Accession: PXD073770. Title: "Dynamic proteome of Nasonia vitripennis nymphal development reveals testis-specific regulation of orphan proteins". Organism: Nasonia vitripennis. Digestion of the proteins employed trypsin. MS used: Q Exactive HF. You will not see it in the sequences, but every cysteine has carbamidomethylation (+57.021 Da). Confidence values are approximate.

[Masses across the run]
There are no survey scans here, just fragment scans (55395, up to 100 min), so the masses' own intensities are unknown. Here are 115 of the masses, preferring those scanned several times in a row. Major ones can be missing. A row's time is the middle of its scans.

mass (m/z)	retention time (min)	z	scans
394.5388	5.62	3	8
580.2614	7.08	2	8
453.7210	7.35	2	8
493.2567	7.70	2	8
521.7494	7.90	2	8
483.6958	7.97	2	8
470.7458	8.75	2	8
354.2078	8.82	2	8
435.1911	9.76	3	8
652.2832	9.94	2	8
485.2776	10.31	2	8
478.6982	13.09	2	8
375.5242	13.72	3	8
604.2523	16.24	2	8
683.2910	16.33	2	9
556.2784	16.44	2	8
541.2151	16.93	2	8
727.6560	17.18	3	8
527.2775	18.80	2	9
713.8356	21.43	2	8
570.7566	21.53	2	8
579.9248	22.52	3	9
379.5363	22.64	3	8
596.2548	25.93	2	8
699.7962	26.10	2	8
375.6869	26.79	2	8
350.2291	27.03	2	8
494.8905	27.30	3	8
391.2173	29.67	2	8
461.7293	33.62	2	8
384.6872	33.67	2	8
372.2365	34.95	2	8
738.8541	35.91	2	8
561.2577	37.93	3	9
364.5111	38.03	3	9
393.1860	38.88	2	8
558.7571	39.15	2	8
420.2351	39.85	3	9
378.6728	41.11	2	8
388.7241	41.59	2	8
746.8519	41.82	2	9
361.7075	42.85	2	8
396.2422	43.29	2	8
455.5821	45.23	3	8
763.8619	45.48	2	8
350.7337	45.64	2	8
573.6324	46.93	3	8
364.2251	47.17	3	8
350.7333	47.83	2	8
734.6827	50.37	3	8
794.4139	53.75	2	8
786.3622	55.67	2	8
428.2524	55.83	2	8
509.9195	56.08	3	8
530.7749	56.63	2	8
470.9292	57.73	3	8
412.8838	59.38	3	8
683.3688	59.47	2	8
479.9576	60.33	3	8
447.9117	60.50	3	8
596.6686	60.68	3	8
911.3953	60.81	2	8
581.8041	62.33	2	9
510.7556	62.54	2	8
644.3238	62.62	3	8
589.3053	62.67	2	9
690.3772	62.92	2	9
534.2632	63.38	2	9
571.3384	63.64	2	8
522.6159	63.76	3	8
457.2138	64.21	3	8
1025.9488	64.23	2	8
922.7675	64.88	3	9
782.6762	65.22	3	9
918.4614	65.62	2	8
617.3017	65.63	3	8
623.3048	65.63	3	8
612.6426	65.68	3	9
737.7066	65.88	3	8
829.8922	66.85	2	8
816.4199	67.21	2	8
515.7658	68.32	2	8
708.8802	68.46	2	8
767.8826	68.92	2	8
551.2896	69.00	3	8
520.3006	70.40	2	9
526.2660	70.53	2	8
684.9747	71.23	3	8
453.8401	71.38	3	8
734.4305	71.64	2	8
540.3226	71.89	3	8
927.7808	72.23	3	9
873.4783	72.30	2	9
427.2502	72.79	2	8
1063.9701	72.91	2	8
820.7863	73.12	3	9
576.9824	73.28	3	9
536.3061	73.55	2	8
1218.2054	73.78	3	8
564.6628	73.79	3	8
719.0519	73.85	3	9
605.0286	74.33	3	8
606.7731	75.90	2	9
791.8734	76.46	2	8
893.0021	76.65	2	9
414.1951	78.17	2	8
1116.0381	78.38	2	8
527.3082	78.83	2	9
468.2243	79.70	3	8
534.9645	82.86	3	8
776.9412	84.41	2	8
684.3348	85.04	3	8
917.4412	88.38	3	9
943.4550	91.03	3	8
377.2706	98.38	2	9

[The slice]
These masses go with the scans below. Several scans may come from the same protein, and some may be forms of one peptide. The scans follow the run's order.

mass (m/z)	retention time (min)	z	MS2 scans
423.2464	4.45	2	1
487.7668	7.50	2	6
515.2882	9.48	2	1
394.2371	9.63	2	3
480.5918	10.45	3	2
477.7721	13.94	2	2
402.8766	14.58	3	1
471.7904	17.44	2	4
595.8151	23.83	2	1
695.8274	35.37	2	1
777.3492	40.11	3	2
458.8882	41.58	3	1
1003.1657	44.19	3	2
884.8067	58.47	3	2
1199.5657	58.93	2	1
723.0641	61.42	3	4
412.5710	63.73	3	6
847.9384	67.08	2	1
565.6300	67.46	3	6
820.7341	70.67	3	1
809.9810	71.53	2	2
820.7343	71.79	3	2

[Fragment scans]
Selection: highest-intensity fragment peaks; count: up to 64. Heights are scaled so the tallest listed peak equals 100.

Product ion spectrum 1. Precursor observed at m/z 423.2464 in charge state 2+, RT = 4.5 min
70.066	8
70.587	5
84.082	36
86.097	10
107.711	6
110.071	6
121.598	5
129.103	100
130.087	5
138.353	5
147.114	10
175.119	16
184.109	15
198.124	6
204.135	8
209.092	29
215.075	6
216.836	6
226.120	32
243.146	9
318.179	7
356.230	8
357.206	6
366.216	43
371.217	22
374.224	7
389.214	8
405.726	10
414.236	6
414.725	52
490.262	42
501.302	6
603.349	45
Putative peptide: NKLTANGK
How sure: 0.99
Next best: -
Identified fragments: imm(K-NH3) (84.082), imm(L/I) (86.097), y1-H2O (129.103), y1-NH3 (130.087), y1 (147.114), y2 (204.135), b2-NH3 (226.120), b2 (243.146), y3 (318.179), b3 (356.230), y4 (389.214), precursor-H2O²⁺ (414.236), y5 (490.262), y6 (603.349)

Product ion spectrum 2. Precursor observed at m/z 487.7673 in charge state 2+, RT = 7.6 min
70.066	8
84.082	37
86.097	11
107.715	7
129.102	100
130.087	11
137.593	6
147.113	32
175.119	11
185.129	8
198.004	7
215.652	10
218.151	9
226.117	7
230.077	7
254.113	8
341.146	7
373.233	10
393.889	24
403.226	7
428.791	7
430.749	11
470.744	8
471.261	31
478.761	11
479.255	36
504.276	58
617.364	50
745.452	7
Putative peptide: NDKITANAK
How sure: 0.99
Next best: -
Identified fragments: imm(K-NH3) (84.082), imm(L/I) (86.097), y1-H2O (129.102), y1-NH3 (130.087), y1 (147.113), y2 (218.151), b2 (230.077), b3-NH3 (341.146), y7²⁺ (373.233), y4 (403.226), y8²⁺ (430.749), b4 (471.261), precursor-H2O²⁺ (478.761), precursor-NH3²⁺ (479.255), y5 (504.276), y6 (617.364), y7 (745.452)

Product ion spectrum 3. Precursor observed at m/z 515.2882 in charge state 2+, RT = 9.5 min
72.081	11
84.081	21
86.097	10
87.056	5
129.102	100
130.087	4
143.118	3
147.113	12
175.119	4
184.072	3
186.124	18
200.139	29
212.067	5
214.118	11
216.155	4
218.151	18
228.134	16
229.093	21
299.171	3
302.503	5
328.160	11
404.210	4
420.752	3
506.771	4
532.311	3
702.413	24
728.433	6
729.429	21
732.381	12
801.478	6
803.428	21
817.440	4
Putative peptide: NNVGIKGEAK
How sure: 0.99
Next best: -
Identified fragments: imm(V) (72.081), imm(K-NH3) (84.081), imm(L/I) (86.097), a1 (87.056), y1-H2O (129.102), y1-NH3 (130.087), y1 (147.113), y2-H2O (200.139), b2-NH3 (212.067), y2 (218.151), b2 (229.093), b3 (328.160), y4 (404.210), precursor-NH3²⁺ (506.771), y5 (532.311), y7 (702.413), y8 (801.478)

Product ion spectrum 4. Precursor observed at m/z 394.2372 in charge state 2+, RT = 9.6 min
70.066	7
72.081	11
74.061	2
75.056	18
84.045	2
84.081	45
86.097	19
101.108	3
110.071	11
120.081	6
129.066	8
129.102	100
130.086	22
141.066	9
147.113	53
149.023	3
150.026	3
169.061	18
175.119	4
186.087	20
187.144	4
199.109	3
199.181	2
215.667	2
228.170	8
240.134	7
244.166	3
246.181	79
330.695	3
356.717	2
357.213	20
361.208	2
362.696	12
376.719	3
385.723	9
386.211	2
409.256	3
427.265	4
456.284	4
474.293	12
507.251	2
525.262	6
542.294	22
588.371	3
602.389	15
Putative peptide: GQKLDVK
How sure: 0.99
Next best: -
Identified fragments: imm(V) (72.081), imm(Q-NH3) (84.045), imm(K-NH3) (84.081), imm(L/I) (86.097), imm(K) (101.108), y1-H2O (129.102), y1-NH3 (130.086), y1 (147.113), b2-NH3 (169.061), b2 (186.087), y2-H2O (228.170), y2 (246.181), y6-H2O²⁺ (356.717), y6-NH3²⁺ (357.213), y3 (361.208), precursor-NH3²⁺ (385.723), b4-H2O (409.256), b4 (427.265), y4-H2O (456.284), y4 (474.293), b5-NH3 (525.262), b5 (542.294), y5 (602.389)

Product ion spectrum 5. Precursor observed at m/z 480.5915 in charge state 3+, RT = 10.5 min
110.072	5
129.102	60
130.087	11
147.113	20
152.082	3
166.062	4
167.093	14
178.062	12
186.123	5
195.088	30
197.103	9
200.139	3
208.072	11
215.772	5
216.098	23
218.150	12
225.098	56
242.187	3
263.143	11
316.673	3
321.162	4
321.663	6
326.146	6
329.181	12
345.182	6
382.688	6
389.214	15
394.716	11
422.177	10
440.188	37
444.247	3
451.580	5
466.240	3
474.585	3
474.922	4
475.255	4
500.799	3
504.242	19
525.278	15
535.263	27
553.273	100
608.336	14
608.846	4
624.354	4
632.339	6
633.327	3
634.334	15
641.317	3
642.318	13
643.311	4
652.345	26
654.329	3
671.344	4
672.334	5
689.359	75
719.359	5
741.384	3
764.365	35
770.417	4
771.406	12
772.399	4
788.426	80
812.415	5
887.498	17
Putative peptide: SHTNIVVGKDNQK
How sure: 0.99
Next best: -
Identified fragments: imm(H) (110.072), y1-H2O (129.102), y1-NH3 (130.087), y1 (147.113), GK internal (186.123), a2 (197.103), TN internal (216.098), b2 (225.098), y5²⁺ (316.673), b3 (326.146), TNI internal (329.181), y6²⁺ (345.182), y3 (389.214), y7²⁺ (394.716), b4-H2O (422.177), b4 (440.188), y8²⁺ (444.247), y12³⁺ (451.580), HTNI internal (466.240), precursor-H2O³⁺ (474.585), precursor-NH3³⁺ (474.922), precursor-NH3³⁺ M+1 (475.255), y9²⁺ (500.799), y4 (504.242), a5 (525.278), b5-H2O (535.263), b5 (553.273), y11²⁺ (608.336), y5 (632.339), b6-H2O (634.334), b6 (652.345), y6-H2O (671.344), y6-NH3 (672.334), y6 (689.359), y7-H2O (770.417), y7-NH3 (771.406), y7 (788.426), y8 (887.498)

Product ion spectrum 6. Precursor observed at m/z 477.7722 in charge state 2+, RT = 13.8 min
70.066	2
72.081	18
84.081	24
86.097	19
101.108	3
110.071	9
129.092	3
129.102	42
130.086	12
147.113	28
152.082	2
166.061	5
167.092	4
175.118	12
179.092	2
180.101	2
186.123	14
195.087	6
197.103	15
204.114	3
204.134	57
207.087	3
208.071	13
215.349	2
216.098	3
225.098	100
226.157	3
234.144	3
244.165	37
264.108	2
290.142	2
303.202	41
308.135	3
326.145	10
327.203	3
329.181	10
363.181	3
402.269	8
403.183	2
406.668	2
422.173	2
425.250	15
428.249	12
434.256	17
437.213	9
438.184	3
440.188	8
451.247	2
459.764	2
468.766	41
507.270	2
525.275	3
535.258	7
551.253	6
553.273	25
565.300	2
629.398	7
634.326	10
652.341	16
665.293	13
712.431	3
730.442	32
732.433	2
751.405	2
Against scan 5, the neutral mass is about 485.22 Da lighter. The peaks in common include scan 5's b2, b3, b4, b5, b6 and y1. Moved by the same mass: that scan's y6 to 204.134 (y2 here), y7 to 303.202 (y3 here), y8 to 402.269 (y4 here).
Putative peptide: SHTNIVVGK
How sure: 0.99
Next best: -
Identified fragments: imm(V) (72.081), imm(K-NH3) (84.081), imm(L/I) (86.097), imm(K) (101.108), imm(H) (110.071), y1-H2O (129.102), y1-NH3 (130.086), y1 (147.113), y2-H2O (186.123), a2 (197.103), y2 (204.134), b2-H2O (207.087), TN internal (216.098), b2 (225.098), y3 (303.202), b3-H2O (308.135), b3 (326.145), NIV internal (327.203), TNI internal (329.181), y4 (402.269), b4-H2O (422.173), y8-H2O²⁺ (425.250), TNIV internal (428.249), y8²⁺ (434.256), b4 (440.188), precursor-H2O²⁺ (468.766), a5 (525.275), b5-H2O (535.258), b5 (553.273), y6 (629.398), b6-H2O (634.326), b6 (652.341), y7-H2O (712.431), y7 (730.442), b7 (751.405)

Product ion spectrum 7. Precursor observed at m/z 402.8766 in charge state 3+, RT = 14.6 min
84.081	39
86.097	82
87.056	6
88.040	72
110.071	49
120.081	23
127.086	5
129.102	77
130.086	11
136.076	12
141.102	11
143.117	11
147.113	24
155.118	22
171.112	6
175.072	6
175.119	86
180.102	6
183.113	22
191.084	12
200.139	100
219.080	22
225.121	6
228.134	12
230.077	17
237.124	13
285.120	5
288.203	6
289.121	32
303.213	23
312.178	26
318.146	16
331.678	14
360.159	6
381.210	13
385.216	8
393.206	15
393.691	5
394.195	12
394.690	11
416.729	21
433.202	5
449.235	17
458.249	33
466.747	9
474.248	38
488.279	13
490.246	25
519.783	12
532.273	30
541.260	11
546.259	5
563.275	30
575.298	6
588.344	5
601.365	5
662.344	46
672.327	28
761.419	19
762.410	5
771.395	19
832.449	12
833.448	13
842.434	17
Putative peptide: NIM(ox)AVVNHHR
How sure: 0.99
Next best: -
Identified fragments: imm(L/I) (86.097), a1 (87.056), imm(H) (110.071), AV-CO internal (143.117), AV internal (171.112), y1 (175.119), M(ox)A-CO internal (191.084), a2 (200.139), M(ox)A internal (219.080), y3²⁺ (225.121), b2 (228.134), y2 (312.178), M(ox)AV internal (318.146), y5²⁺ (331.678), y6²⁺ (381.210), y7²⁺ (416.729), y3 (449.235), y8-CH4SO²⁺ (458.249), y8²⁺ (490.246), y4-NH3 (546.259), y4 (563.275), y5 (662.344), y6 (761.419), y7 (832.449)

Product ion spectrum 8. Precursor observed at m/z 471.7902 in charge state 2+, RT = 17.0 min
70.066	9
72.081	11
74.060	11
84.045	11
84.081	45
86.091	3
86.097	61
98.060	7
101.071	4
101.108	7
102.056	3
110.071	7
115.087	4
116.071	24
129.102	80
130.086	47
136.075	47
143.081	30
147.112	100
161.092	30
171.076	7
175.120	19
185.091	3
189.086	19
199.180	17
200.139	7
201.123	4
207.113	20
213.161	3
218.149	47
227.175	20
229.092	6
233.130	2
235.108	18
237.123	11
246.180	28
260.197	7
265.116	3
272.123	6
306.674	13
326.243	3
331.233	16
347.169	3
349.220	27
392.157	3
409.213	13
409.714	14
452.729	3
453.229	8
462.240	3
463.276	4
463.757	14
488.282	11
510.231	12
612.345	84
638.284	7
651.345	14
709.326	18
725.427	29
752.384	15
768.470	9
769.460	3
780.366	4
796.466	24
Putative peptide: LIRNDIAK
How sure: 0.95
Next best: -
Identified fragments: imm(K-NH3) (84.081), imm(L/I) (86.097), imm(K) (101.108), y1-H2O (129.102), y1-NH3 (130.086), y1 (147.112), a2 (199.180), y2-H2O (200.139), y2-NH3 (201.123), y2 (218.149), b2 (227.175), b5²⁺ (306.674), y3 (331.233), precursor-NH3²⁺ (463.276), b5 (612.345), b6 (725.427), a7 (768.470), b7 (796.466)

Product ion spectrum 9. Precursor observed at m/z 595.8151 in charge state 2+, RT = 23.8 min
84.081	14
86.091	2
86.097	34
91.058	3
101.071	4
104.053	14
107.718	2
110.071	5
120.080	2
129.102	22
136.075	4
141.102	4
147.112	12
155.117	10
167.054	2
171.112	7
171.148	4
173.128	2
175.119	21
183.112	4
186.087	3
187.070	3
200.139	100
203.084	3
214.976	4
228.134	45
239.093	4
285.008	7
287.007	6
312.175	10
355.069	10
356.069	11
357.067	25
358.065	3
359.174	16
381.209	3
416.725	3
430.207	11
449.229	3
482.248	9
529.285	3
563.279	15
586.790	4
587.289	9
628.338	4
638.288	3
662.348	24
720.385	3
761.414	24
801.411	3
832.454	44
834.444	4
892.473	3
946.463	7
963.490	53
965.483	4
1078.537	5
Relative to scan 7, this peptide measures about 15.99 Da lighter. Shared peaks include that scan's y2, y3, y4, y5, y6, y6²⁺, y7 and y7²⁺. Moved by the same mass, divided by the ion's charge: that scan's y8²⁺ to 482.248.
Putative peptide: NIMAVVNHHR
How sure: 0.99
Next best: -
Identified fragments: imm(L/I) (86.097), imm(M) (104.053), imm(H) (110.071), AV internal (171.112), y1 (175.119), a2 (200.139), MA internal (203.084), b2 (228.134), y2 (312.175), b3 (359.174), y6²⁺ (381.209), y7²⁺ (416.725), b4 (430.207), y3 (449.229), y8²⁺ (482.248), b5 (529.285), y4 (563.279), b6 (628.338), y5 (662.348), y6 (761.414), y7 (832.454), y8-NH3 (946.463), y8 (963.490)

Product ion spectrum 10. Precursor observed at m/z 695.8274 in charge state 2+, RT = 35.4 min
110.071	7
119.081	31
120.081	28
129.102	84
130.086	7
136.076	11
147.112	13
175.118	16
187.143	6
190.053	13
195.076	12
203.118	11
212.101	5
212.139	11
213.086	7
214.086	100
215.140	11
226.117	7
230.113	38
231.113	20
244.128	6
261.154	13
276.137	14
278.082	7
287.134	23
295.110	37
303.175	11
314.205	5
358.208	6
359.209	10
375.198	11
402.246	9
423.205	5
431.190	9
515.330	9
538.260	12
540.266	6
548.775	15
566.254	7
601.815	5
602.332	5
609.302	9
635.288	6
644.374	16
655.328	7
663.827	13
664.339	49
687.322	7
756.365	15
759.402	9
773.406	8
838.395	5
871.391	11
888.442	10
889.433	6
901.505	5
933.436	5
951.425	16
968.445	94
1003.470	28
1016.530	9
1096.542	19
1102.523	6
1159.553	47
Putative peptide: FM(ox)KPDFAYNNK
How sure: 0.99
Next best: -
Identified fragments: imm(F) (120.081), y1-H2O (129.102), y1-NH3 (130.086), imm(Y) (136.076), y1 (147.112), b2-CH4SO (231.113), y2-NH3 (244.128), y2 (261.154), b2 (295.110), b3-CH4SO (359.209), y3 (375.198), b3 (423.205), PDFA internal (431.190), y4 (538.260), y9²⁺ (548.775), y5 (609.302), b5 (635.288), precursor-CH4SO²⁺ (663.827), y6 (756.365), y7 (871.391), y8-NH3 (951.425), y8 (968.445), y9 (1096.542)

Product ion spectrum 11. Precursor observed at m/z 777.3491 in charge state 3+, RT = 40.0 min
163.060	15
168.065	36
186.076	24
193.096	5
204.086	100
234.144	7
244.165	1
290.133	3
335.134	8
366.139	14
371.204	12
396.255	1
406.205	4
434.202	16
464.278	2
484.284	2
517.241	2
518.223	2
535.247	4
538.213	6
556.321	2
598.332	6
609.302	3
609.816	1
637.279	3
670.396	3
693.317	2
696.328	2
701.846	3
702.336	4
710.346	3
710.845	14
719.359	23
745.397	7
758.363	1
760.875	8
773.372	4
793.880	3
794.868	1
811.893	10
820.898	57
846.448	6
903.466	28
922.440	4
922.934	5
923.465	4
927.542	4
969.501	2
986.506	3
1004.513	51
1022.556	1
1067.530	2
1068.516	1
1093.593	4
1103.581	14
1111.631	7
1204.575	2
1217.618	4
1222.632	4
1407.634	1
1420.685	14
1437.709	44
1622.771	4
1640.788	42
Putative peptide: GYN(HexNAc2Hex3)VTGTFNIHSK
How sure: 0.90
Next best: -
Identified fragments: ox HexNAc-2H2O (168.065), ox HexNAc-H2O (186.076), a2 (193.096), ox HexNAc (204.086), y2 (234.144), b3 (335.134), ox HexHexNAc (366.139), y3 (371.204), a4 (406.205), b4 (434.202), y4 (484.284), b5-H2O (517.241), b5-NH3 (518.223), b5 (535.247), y5 (598.332), b7 (693.317), Y0²⁺ (719.359), y6 (745.397), Y1²⁺ (820.898), y7 (846.448), y8 (903.466), Y2²⁺ (922.440), Y2²⁺ M+1 (922.934), y9-H2O (986.506), y9 (1004.513), y10 (1103.581), b11 (1204.575), y11 (1217.618), Y0 (1437.709), Y1 (1640.788)

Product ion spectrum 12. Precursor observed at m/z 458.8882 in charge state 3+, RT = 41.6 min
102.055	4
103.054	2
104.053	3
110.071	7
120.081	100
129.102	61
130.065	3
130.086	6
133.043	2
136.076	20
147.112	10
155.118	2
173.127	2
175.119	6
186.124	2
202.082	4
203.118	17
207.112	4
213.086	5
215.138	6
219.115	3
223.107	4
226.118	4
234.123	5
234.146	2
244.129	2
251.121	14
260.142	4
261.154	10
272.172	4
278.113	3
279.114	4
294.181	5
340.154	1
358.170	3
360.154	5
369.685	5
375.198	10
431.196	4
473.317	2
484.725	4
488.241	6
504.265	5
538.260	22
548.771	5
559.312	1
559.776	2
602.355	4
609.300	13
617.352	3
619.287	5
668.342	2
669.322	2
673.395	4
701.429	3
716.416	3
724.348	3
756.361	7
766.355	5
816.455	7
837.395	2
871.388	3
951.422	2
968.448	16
Compared with scan 10, this peptide measures about 16.00 Da lighter. The peaks in common include scan 10's y2, y3, y4, y5, y6, y7, y8 and y9²⁺. Shifted by that mass: scan 10's b2 to 279.114, b5 to 619.287.
Putative peptide: FMKPDFAYNNK
How sure: 0.99
Next best: -
Identified fragments: imm(M) (104.053), imm(F) (120.081), y1-H2O (129.102), y1-NH3 (130.086), imm(Y) (136.076), y1 (147.112), PD internal (213.086), y2-NH3 (244.129), a2 (251.121), MK internal (260.142), y2 (261.154), YN internal (278.113), b2 (279.114), y3-NH3 (358.170), PDF internal (360.154), y3 (375.198), y8²⁺ (484.725), b4 (504.265), y4 (538.260), y9²⁺ (548.771), y5 (609.300), b5 (619.287), y6 (756.361), b6 (766.355), b7 (837.395), y7 (871.388), y8-NH3 (951.422), y8 (968.448)

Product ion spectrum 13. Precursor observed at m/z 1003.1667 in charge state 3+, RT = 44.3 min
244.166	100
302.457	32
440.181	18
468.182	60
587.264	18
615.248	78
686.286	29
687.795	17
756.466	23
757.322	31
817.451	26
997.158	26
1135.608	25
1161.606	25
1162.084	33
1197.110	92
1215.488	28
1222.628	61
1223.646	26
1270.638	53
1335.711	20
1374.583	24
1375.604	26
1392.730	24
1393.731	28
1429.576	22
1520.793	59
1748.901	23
Putative peptide: SDQHFAATTNSVDLGAGLSYTDKQQKPK
How sure: 0.90
Next best: -
Identified fragments: y2 (244.166), b4 (468.182), b5 (615.248), b6 (686.286), b13²⁺ (687.795), y6 (756.466), b7 (757.322), y15²⁺ (817.451), precursor-H2O³⁺ (997.158), y9 (1135.608), y22²⁺ (1161.606), y23²⁺ (1197.110), y10 (1222.628), y24²⁺ (1270.638), y11 (1335.711), b13 (1374.583), y12 (1392.730), y12 M+1 (1393.731), y14 (1520.793), y16 (1748.901)

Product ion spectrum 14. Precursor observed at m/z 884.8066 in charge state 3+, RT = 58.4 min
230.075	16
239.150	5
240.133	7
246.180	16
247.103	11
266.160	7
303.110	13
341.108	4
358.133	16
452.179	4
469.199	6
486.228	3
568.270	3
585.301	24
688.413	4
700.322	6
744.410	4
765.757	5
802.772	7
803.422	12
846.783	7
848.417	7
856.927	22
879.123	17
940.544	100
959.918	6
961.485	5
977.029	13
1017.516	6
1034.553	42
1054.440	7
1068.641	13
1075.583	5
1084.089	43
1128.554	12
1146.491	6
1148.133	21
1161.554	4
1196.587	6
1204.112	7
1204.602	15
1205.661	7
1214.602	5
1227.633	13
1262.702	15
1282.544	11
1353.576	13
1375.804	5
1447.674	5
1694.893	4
Putative peptide: DNQKVDTEFSILGHKPVAANLEVK
How sure: 0.90
Next best: -
Identified fragments: b2 (230.075), y2 (246.180), HK internal (266.160), b3-NH3 (341.108), b3 (358.133), b4-NH3 (469.199), b4 (486.228), b5-NH3 (568.270), b5 (585.301), y13²⁺ (688.413), b6 (700.322), y21³⁺ (765.757), b15-NH3²⁺ (848.417), b15²⁺ (856.927), precursor-NH3³⁺ (879.123), y9 (940.544), y18²⁺ (977.029), b19-NH3²⁺ (1017.516), y19²⁺ (1034.553), y10 (1068.641), y20-NH3²⁺ (1075.583), y20²⁺ (1084.089), b10-H2O (1146.491), y21²⁺ (1148.133), b22²⁺ (1204.112), y12 (1262.702), y13 (1375.804)

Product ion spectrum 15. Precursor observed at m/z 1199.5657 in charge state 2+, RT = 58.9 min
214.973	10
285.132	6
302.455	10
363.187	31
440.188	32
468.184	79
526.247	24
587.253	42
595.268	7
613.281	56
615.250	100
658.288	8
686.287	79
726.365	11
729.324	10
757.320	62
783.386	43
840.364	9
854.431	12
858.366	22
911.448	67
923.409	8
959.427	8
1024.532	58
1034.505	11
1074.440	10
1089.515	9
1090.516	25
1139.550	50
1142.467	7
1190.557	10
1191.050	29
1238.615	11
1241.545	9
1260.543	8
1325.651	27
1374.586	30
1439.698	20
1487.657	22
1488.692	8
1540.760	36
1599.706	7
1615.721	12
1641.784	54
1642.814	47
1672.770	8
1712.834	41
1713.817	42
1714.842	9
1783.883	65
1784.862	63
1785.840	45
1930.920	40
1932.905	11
Compared with scan 13, the neutral mass is about 609.36 Da lighter. Shared peaks include scan 13's b4, b5, b6, b7 and b13. Shifted by that mass: that scan's y9 to 526.247 (y4 here), y10 to 613.281 (y5 here), y11 to 726.365 (y6 here), y12 to 783.386 (y7 here), y14 to 911.448 (y9 here).
Putative peptide: SDQHFAATTNSVDLGAGLSYTDK
How sure: 0.99
Next best: -
Identified fragments: HF internal (285.132), y3 (363.187), a4 (440.188), b4 (468.184), y4 (526.247), a5 (587.253), y5-H2O (595.268), y5 (613.281), b5 (615.250), a6 (658.288), b6 (686.287), y6 (726.365), b7 (757.320), y7 (783.386), b8-H2O (840.364), y8 (854.431), b8 (858.366), y9 (911.448), b9 (959.427), y10 (1024.532), y20²⁺ (1034.505), y21-H2O²⁺ (1089.515), y11 (1139.550), b11-H2O (1142.467), precursor-H2O²⁺ (1190.557), precursor-NH3²⁺ (1191.050), y12 (1238.615), b12-H2O (1241.545), y13 (1325.651), b13 (1374.586), y14 (1439.698), b14 (1487.657), y15 (1540.760), b16 (1615.721), y16 (1641.784), b17 (1672.770), y17 (1712.834), y18 (1783.883), b18 (1785.840), y19 (1930.920)

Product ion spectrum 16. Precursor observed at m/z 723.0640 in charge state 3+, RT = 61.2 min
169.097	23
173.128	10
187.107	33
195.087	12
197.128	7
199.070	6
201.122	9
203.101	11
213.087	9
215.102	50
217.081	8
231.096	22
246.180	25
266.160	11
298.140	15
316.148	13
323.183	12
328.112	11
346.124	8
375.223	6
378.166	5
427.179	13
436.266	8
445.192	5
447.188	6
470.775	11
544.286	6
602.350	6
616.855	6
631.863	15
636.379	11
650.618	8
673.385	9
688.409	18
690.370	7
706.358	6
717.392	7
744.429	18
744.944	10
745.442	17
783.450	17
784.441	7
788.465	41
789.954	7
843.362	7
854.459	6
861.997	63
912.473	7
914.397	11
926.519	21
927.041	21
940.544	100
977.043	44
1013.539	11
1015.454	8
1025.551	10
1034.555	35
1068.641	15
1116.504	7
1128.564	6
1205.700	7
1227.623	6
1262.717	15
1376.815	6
Against scan 14, this peptide measures about 485.23 Da lighter. Shared peaks include that scan's y2, y9, y10, y12, y13²⁺, y18²⁺ and y19²⁺.
Putative peptide: VDTEFSILGHKPVAANLEVK
How sure: 0.99
Next best: -
Identified fragments: SI-CO internal (173.128), a2 (187.107), GH internal (195.087), PV internal (197.128), DT-H2O internal (199.070), SI internal (201.122), TE-CO internal (203.101), TE-H2O internal (213.087), b2 (215.102), DT internal (217.081), TE internal (231.096), y2 (246.180), HK internal (266.160), b3-H2O (298.140), b3 (316.148), GHK internal (323.183), DTE-H2O internal (328.112), DTE internal (346.124), y3 (375.223), TEF internal (378.166), b4-H2O (427.179), LGHK internal (436.266), b4 (445.192), y9²⁺ (470.775), y5 (602.350), y12²⁺ (631.863), y6 (673.385), y13²⁺ (688.409), precursor-NH3³⁺ (717.392), y7 (744.429), y14²⁺ (744.944), y14²⁺ M+1 (745.442), y15²⁺ (788.465), y16²⁺ (861.997), y17²⁺ (926.519), y9 (940.544), y18²⁺ (977.043), y19-H2O²⁺ (1025.551), y19²⁺ (1034.555), y10 (1068.641), y11 (1205.700), b11 (1227.623), y12 (1262.717)

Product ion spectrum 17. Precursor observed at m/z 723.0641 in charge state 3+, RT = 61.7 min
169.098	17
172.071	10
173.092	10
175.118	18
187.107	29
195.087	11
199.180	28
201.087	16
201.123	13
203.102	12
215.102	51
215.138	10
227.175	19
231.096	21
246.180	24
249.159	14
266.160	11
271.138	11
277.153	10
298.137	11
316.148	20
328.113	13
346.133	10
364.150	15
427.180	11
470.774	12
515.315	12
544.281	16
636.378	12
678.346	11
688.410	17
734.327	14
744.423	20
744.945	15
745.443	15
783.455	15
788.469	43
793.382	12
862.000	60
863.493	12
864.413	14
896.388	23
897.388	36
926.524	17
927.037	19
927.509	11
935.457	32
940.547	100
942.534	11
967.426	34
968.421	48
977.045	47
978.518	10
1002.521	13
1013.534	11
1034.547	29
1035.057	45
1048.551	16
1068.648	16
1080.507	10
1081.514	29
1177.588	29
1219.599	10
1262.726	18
Same precursor as scan 16. The peaks in common include scan 16's y12, y13²⁺, y14²⁺, y15²⁺, y16²⁺, y17²⁺, y18²⁺ and y19²⁺.
Putative peptide: VDTEFSILGHKPVAANLEVK
How sure: 0.99
Next best: -
Identified fragments: a2 (187.107), GH internal (195.087), IL-CO internal (199.180), SI internal (201.123), TE-CO internal (203.102), b2 (215.102), IL internal (227.175), TE internal (231.096), y2 (246.180), HK internal (266.160), b3-H2O (298.137), b3 (316.148), EFS internal (364.150), b4-H2O (427.180), y9²⁺ (470.774), y13²⁺ (688.410), y7 (744.423), y14²⁺ (744.945), y14²⁺ M+1 (745.443), y15²⁺ (788.469), y16²⁺ (862.000), y17²⁺ (926.524), y9 (940.547), y18²⁺ (977.045), b19-NH3²⁺ (1002.521), y19²⁺ (1034.547), y19²⁺ M+1 (1035.057), y10 (1068.648), b10-H2O (1081.514), y12 (1262.726)

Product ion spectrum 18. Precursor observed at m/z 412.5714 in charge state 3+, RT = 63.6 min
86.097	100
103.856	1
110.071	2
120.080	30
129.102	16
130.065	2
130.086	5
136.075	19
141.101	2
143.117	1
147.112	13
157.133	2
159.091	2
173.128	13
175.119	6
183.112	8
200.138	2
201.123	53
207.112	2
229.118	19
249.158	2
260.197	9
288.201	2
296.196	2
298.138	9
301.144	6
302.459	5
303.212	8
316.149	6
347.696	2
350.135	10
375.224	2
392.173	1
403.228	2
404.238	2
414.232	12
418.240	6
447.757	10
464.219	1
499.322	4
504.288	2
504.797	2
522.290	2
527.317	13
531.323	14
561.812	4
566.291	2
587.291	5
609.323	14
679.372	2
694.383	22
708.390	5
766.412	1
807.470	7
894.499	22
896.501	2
Putative peptide: IDISLYLDRK
How sure: 0.99
Next best: -
Identified fragments: imm(L/I) (86.097), y1-H2O (129.102), y1-NH3 (130.086), imm(Y) (136.075), y1 (147.112), a2 (201.123), b2 (229.118), DIS-H2O internal (298.138), y2 (303.212), DIS internal (316.149), y5²⁺ (347.696), y6²⁺ (404.238), y3 (418.240), y7²⁺ (447.757), y4 (531.323), y9²⁺ (561.812), y5 (694.383), y6 (807.470), y7 (894.499)

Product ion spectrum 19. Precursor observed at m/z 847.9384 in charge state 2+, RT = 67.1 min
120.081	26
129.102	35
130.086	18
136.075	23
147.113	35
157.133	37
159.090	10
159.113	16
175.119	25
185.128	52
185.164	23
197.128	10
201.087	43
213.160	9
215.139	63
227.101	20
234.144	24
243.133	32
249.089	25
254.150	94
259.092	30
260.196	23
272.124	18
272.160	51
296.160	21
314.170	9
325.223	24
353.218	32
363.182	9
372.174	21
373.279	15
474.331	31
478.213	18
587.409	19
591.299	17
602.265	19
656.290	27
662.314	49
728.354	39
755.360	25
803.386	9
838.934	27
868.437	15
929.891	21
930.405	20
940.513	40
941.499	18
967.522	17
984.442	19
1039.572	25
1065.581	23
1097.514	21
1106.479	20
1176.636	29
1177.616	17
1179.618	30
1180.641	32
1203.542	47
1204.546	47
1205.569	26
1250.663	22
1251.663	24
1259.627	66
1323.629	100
Putative peptide: EELFHVLVHLDESK
How sure: 0.99
Next best: -
Identified fragments: imm(F) (120.081), y1-H2O (129.102), y1-NH3 (130.086), y1 (147.113), y2 (234.144), b2 (259.092), y3 (363.182), b3 (372.174), y4 (478.213), y5 (591.299), y6 (728.354), b6 (755.360), precursor-H2O²⁺ (838.934), y8 (940.513), b8 (967.522), y9 (1039.572), y10 (1176.636)

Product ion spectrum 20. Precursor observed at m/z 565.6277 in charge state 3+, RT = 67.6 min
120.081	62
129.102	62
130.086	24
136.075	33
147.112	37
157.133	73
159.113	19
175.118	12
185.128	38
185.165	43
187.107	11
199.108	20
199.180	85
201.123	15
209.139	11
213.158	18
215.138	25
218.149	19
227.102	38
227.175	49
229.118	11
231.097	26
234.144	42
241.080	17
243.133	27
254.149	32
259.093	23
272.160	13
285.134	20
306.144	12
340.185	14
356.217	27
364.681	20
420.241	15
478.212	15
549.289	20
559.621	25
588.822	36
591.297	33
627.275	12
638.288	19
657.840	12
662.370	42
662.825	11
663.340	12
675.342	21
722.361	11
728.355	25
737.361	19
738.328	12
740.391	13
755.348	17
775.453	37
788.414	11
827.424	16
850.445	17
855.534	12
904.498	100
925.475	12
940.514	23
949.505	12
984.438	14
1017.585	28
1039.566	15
The same neutral mass as scan 19, in a different charge state and at about the same time. Recurring here: scan 19's b2, y1, y2, y4, y5, y6, y8 and y9.
Putative peptide: EELFHVLVHLDESK
How sure: 0.99
Next best: -
Identified fragments: imm(F) (120.081), y1-H2O (129.102), y1-NH3 (130.086), y1 (147.112), a2 (231.097), y2 (234.144), b2-H2O (241.080), b2 (259.093), y6²⁺ (364.681), y4 (478.212), precursor-H2O³⁺ (559.621), y10²⁺ (588.822), y5 (591.297), b5-H2O (638.288), b11-H2O²⁺ (657.840), b12-H2O²⁺ (722.361), y6 (728.355), b6-H2O (737.361), y7 (827.424), b7-H2O (850.445), y8 (940.514), b8-H2O (949.505), y9 (1039.566)

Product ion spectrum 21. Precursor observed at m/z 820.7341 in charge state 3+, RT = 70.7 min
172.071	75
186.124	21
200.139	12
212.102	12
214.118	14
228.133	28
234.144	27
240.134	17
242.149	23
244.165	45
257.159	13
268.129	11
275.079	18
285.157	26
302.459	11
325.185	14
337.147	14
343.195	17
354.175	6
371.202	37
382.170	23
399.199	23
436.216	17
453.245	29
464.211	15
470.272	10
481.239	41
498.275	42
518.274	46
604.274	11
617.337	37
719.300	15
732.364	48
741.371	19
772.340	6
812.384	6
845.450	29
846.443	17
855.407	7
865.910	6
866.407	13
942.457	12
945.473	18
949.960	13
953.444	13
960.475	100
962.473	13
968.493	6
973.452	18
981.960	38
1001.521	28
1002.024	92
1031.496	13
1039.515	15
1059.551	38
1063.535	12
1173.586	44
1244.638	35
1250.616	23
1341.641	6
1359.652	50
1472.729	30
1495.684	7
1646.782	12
Putative peptide: GNLNVGGTQM(ox)LDANVDIDVFHSK
How sure: 0.99
Next best: -
Identified fragments: b2 (172.071), NV-CO internal (186.124), NL-CO internal (200.139), NV internal (214.118), NL internal (228.133), y2 (234.144), a3 (257.159), b3-NH3 (268.129), b3 (285.157), y3-NH3 (354.175), y3 (371.202), b4-NH3 (382.170), b4 (399.199), b5-NH3 (481.239), y4 (518.274), y5 (617.337), y6 (732.364), y7 (845.450), y15-NH3²⁺ (865.910), y8-H2O (942.457), y18-CH4SO²⁺ (949.960), y17²⁺ (953.444), y8 (960.475), y18-NH3²⁺ (973.452), y18²⁺ (981.960), y19²⁺ (1031.496), y9 (1059.551), y10 (1173.586), y11 (1244.638), y12-H2O (1341.641), y12 (1359.652), y13 (1472.729)

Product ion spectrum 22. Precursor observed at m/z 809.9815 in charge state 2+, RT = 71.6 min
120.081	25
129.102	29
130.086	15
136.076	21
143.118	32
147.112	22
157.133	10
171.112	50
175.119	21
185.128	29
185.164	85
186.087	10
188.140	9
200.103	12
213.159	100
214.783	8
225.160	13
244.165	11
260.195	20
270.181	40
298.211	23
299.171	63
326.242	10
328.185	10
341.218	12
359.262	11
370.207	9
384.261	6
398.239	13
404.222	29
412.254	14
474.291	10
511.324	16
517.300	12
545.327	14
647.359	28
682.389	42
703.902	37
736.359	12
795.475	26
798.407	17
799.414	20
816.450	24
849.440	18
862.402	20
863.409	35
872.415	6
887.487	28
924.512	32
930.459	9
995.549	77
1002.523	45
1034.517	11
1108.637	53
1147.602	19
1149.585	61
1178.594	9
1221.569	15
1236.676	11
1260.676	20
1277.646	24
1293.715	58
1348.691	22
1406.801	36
Putative peptide: IVIGQLAEIHADVLK
How sure: 0.99
Next best: -
Identified fragments: y1-H2O (129.102), y1-NH3 (130.086), y1 (147.112), LA-CO internal (157.133), LA internal (185.128), a2 (185.164), GQ internal (186.087), b2 (213.159), y2 (260.195), IGQ internal (299.171), b3 (326.242), DVL internal (328.185), y3 (359.262), GQLA internal (370.207), y7²⁺ (398.239), IGQL internal (412.254), y4 (474.291), b5 (511.324), y5 (545.327), y12²⁺ (647.359), y6 (682.389), y13²⁺ (703.902), y7 (795.475), y8 (924.512), y9 (995.549), y10 (1108.637), y11 (1236.676), b12 (1260.676), y12 (1293.715), y13 (1406.801)
Likely co-fragmented peptide: AVVAQFDAGELITQR [z=2] - b2 (171.112), y1 (175.119), b3 (270.181), b4 (341.218), y3 (404.222), y7 (816.450), y8 (887.487), y9 (1002.523), y10 (1149.585), y11 (1277.646)

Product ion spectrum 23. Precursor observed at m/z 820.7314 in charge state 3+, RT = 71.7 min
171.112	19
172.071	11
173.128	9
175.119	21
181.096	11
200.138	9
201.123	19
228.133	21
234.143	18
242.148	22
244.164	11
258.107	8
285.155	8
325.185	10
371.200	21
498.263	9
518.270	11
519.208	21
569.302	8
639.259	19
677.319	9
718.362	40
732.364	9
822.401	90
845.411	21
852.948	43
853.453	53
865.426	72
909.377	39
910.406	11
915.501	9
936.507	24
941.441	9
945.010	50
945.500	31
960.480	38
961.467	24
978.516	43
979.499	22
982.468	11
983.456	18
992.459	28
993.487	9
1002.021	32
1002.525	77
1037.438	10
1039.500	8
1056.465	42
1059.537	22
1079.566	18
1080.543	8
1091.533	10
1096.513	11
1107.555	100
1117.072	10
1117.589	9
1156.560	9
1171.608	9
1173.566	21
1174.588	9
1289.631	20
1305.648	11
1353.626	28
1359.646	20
The same precursor as scan 21. Recurring here: scan 21's b3, y2, y3, y4, y6, y8, y9 and y12.
Putative peptide: GNLNVGGTQM(ox)LDANVDIDVFHSK
How sure: 0.90
Next best: -
Identified fragments: b2 (172.071), y2 (234.143), b3 (285.155), y3 (371.200), b5 (498.263), y4 (518.270), y6 (732.364), y8 (960.480), y9 (1059.537), y10-NH3 (1156.560), y12 (1359.646)
Likely co-fragmented peptide: RVGNAGYFIEPTVFGNVTDEM(ox)K [z=3] - y5 (639.259), b7 (718.362), b8 (865.426), b9 (978.516), y9 (1056.465), b10 (1107.555), b12 (1305.648), y12 (1353.626)

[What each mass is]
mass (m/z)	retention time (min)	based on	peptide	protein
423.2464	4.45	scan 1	NKLTANGK	Apolipophorins (A0A7M7G5E8)
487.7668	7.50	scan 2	NDKITANAK	Apolipophorins (A0A7M7G5E8)
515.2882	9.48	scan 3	NNVGIKGEAK	Apolipophorins (A0A7M7G5E8)
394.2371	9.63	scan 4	GQKLDVK	Apolipophorins (A0A7M7G5E8)
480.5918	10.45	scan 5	SHTNIVVGKDNQK	Apolipophorins (A0A7M7G5E8)
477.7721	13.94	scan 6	SHTNIVVGK	Apolipophorins (A0A7M7G5E8)
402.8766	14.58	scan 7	NIM(ox)AVVNHHR	Apolipophorins (A0A7M7G5E8)
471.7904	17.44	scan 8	LIRNDIAK	Apolipophorins (A0A7M7G5E8)
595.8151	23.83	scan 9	NIMAVVNHHR	Apolipophorins (A0A7M7G5E8)
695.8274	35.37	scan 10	FM(ox)KPDFAYNNK	Apolipophorins (A0A7M7G5E8)
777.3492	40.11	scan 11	GYN(HexNAc2Hex3)VTGTFNIHSK	Apolipophorins (A0A7M7G5E8)
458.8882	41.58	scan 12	FMKPDFAYNNK	Apolipophorins (A0A7M7G5E8)
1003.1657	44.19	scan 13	SDQHFAATTNSVDLGAGLSYTDKQQKPK	Apolipophorins (A0A7M7G5E8)
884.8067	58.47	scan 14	DNQKVDTEFSILGHKPVAANLEVK	Apolipophorins (A0A7M7G5E8)
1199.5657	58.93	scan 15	SDQHFAATTNSVDLGAGLSYTDK	Apolipophorins (A0A7M7G5E8)
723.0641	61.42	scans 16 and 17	VDTEFSILGHKPVAANLEVK	Apolipophorins (A0A7M7G5E8)
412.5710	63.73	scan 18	IDISLYLDRK	Apolipophorins (A0A7M7G5E8)
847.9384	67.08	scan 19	EELFHVLVHLDESK	Apolipophorins (A0A7M7G5E8)
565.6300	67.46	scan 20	EELFHVLVHLDESK	Apolipophorins (A0A7M7G5E8)
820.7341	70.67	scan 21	GNLNVGGTQM(ox)LDANVDIDVFHSK	Apolipophorins (A0A7M7G5E8)
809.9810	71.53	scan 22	IVIGQLAEIHADVLK	Apolipophorins (A0A7M7G5E8)
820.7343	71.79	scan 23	GNLNVGGTQM(ox)LDANVDIDVFHSK	Apolipophorins (A0A7M7G5E8)

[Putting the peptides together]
- Scans 1, 2, 3, 4, 5, 6, 7, 8, 9, 10, 11, 12, 13, 14, 15, 16, 17, 18, 19, 20, 21, 22 and 23: 18 peptides of Apolipophorins (100120378, A0A7M7G5E8). These scans cover residues 2178-2187, 2207-2216, 2230-2317, 2344-2376, 2393-2415 and 2420-2454 of its 3385 residues.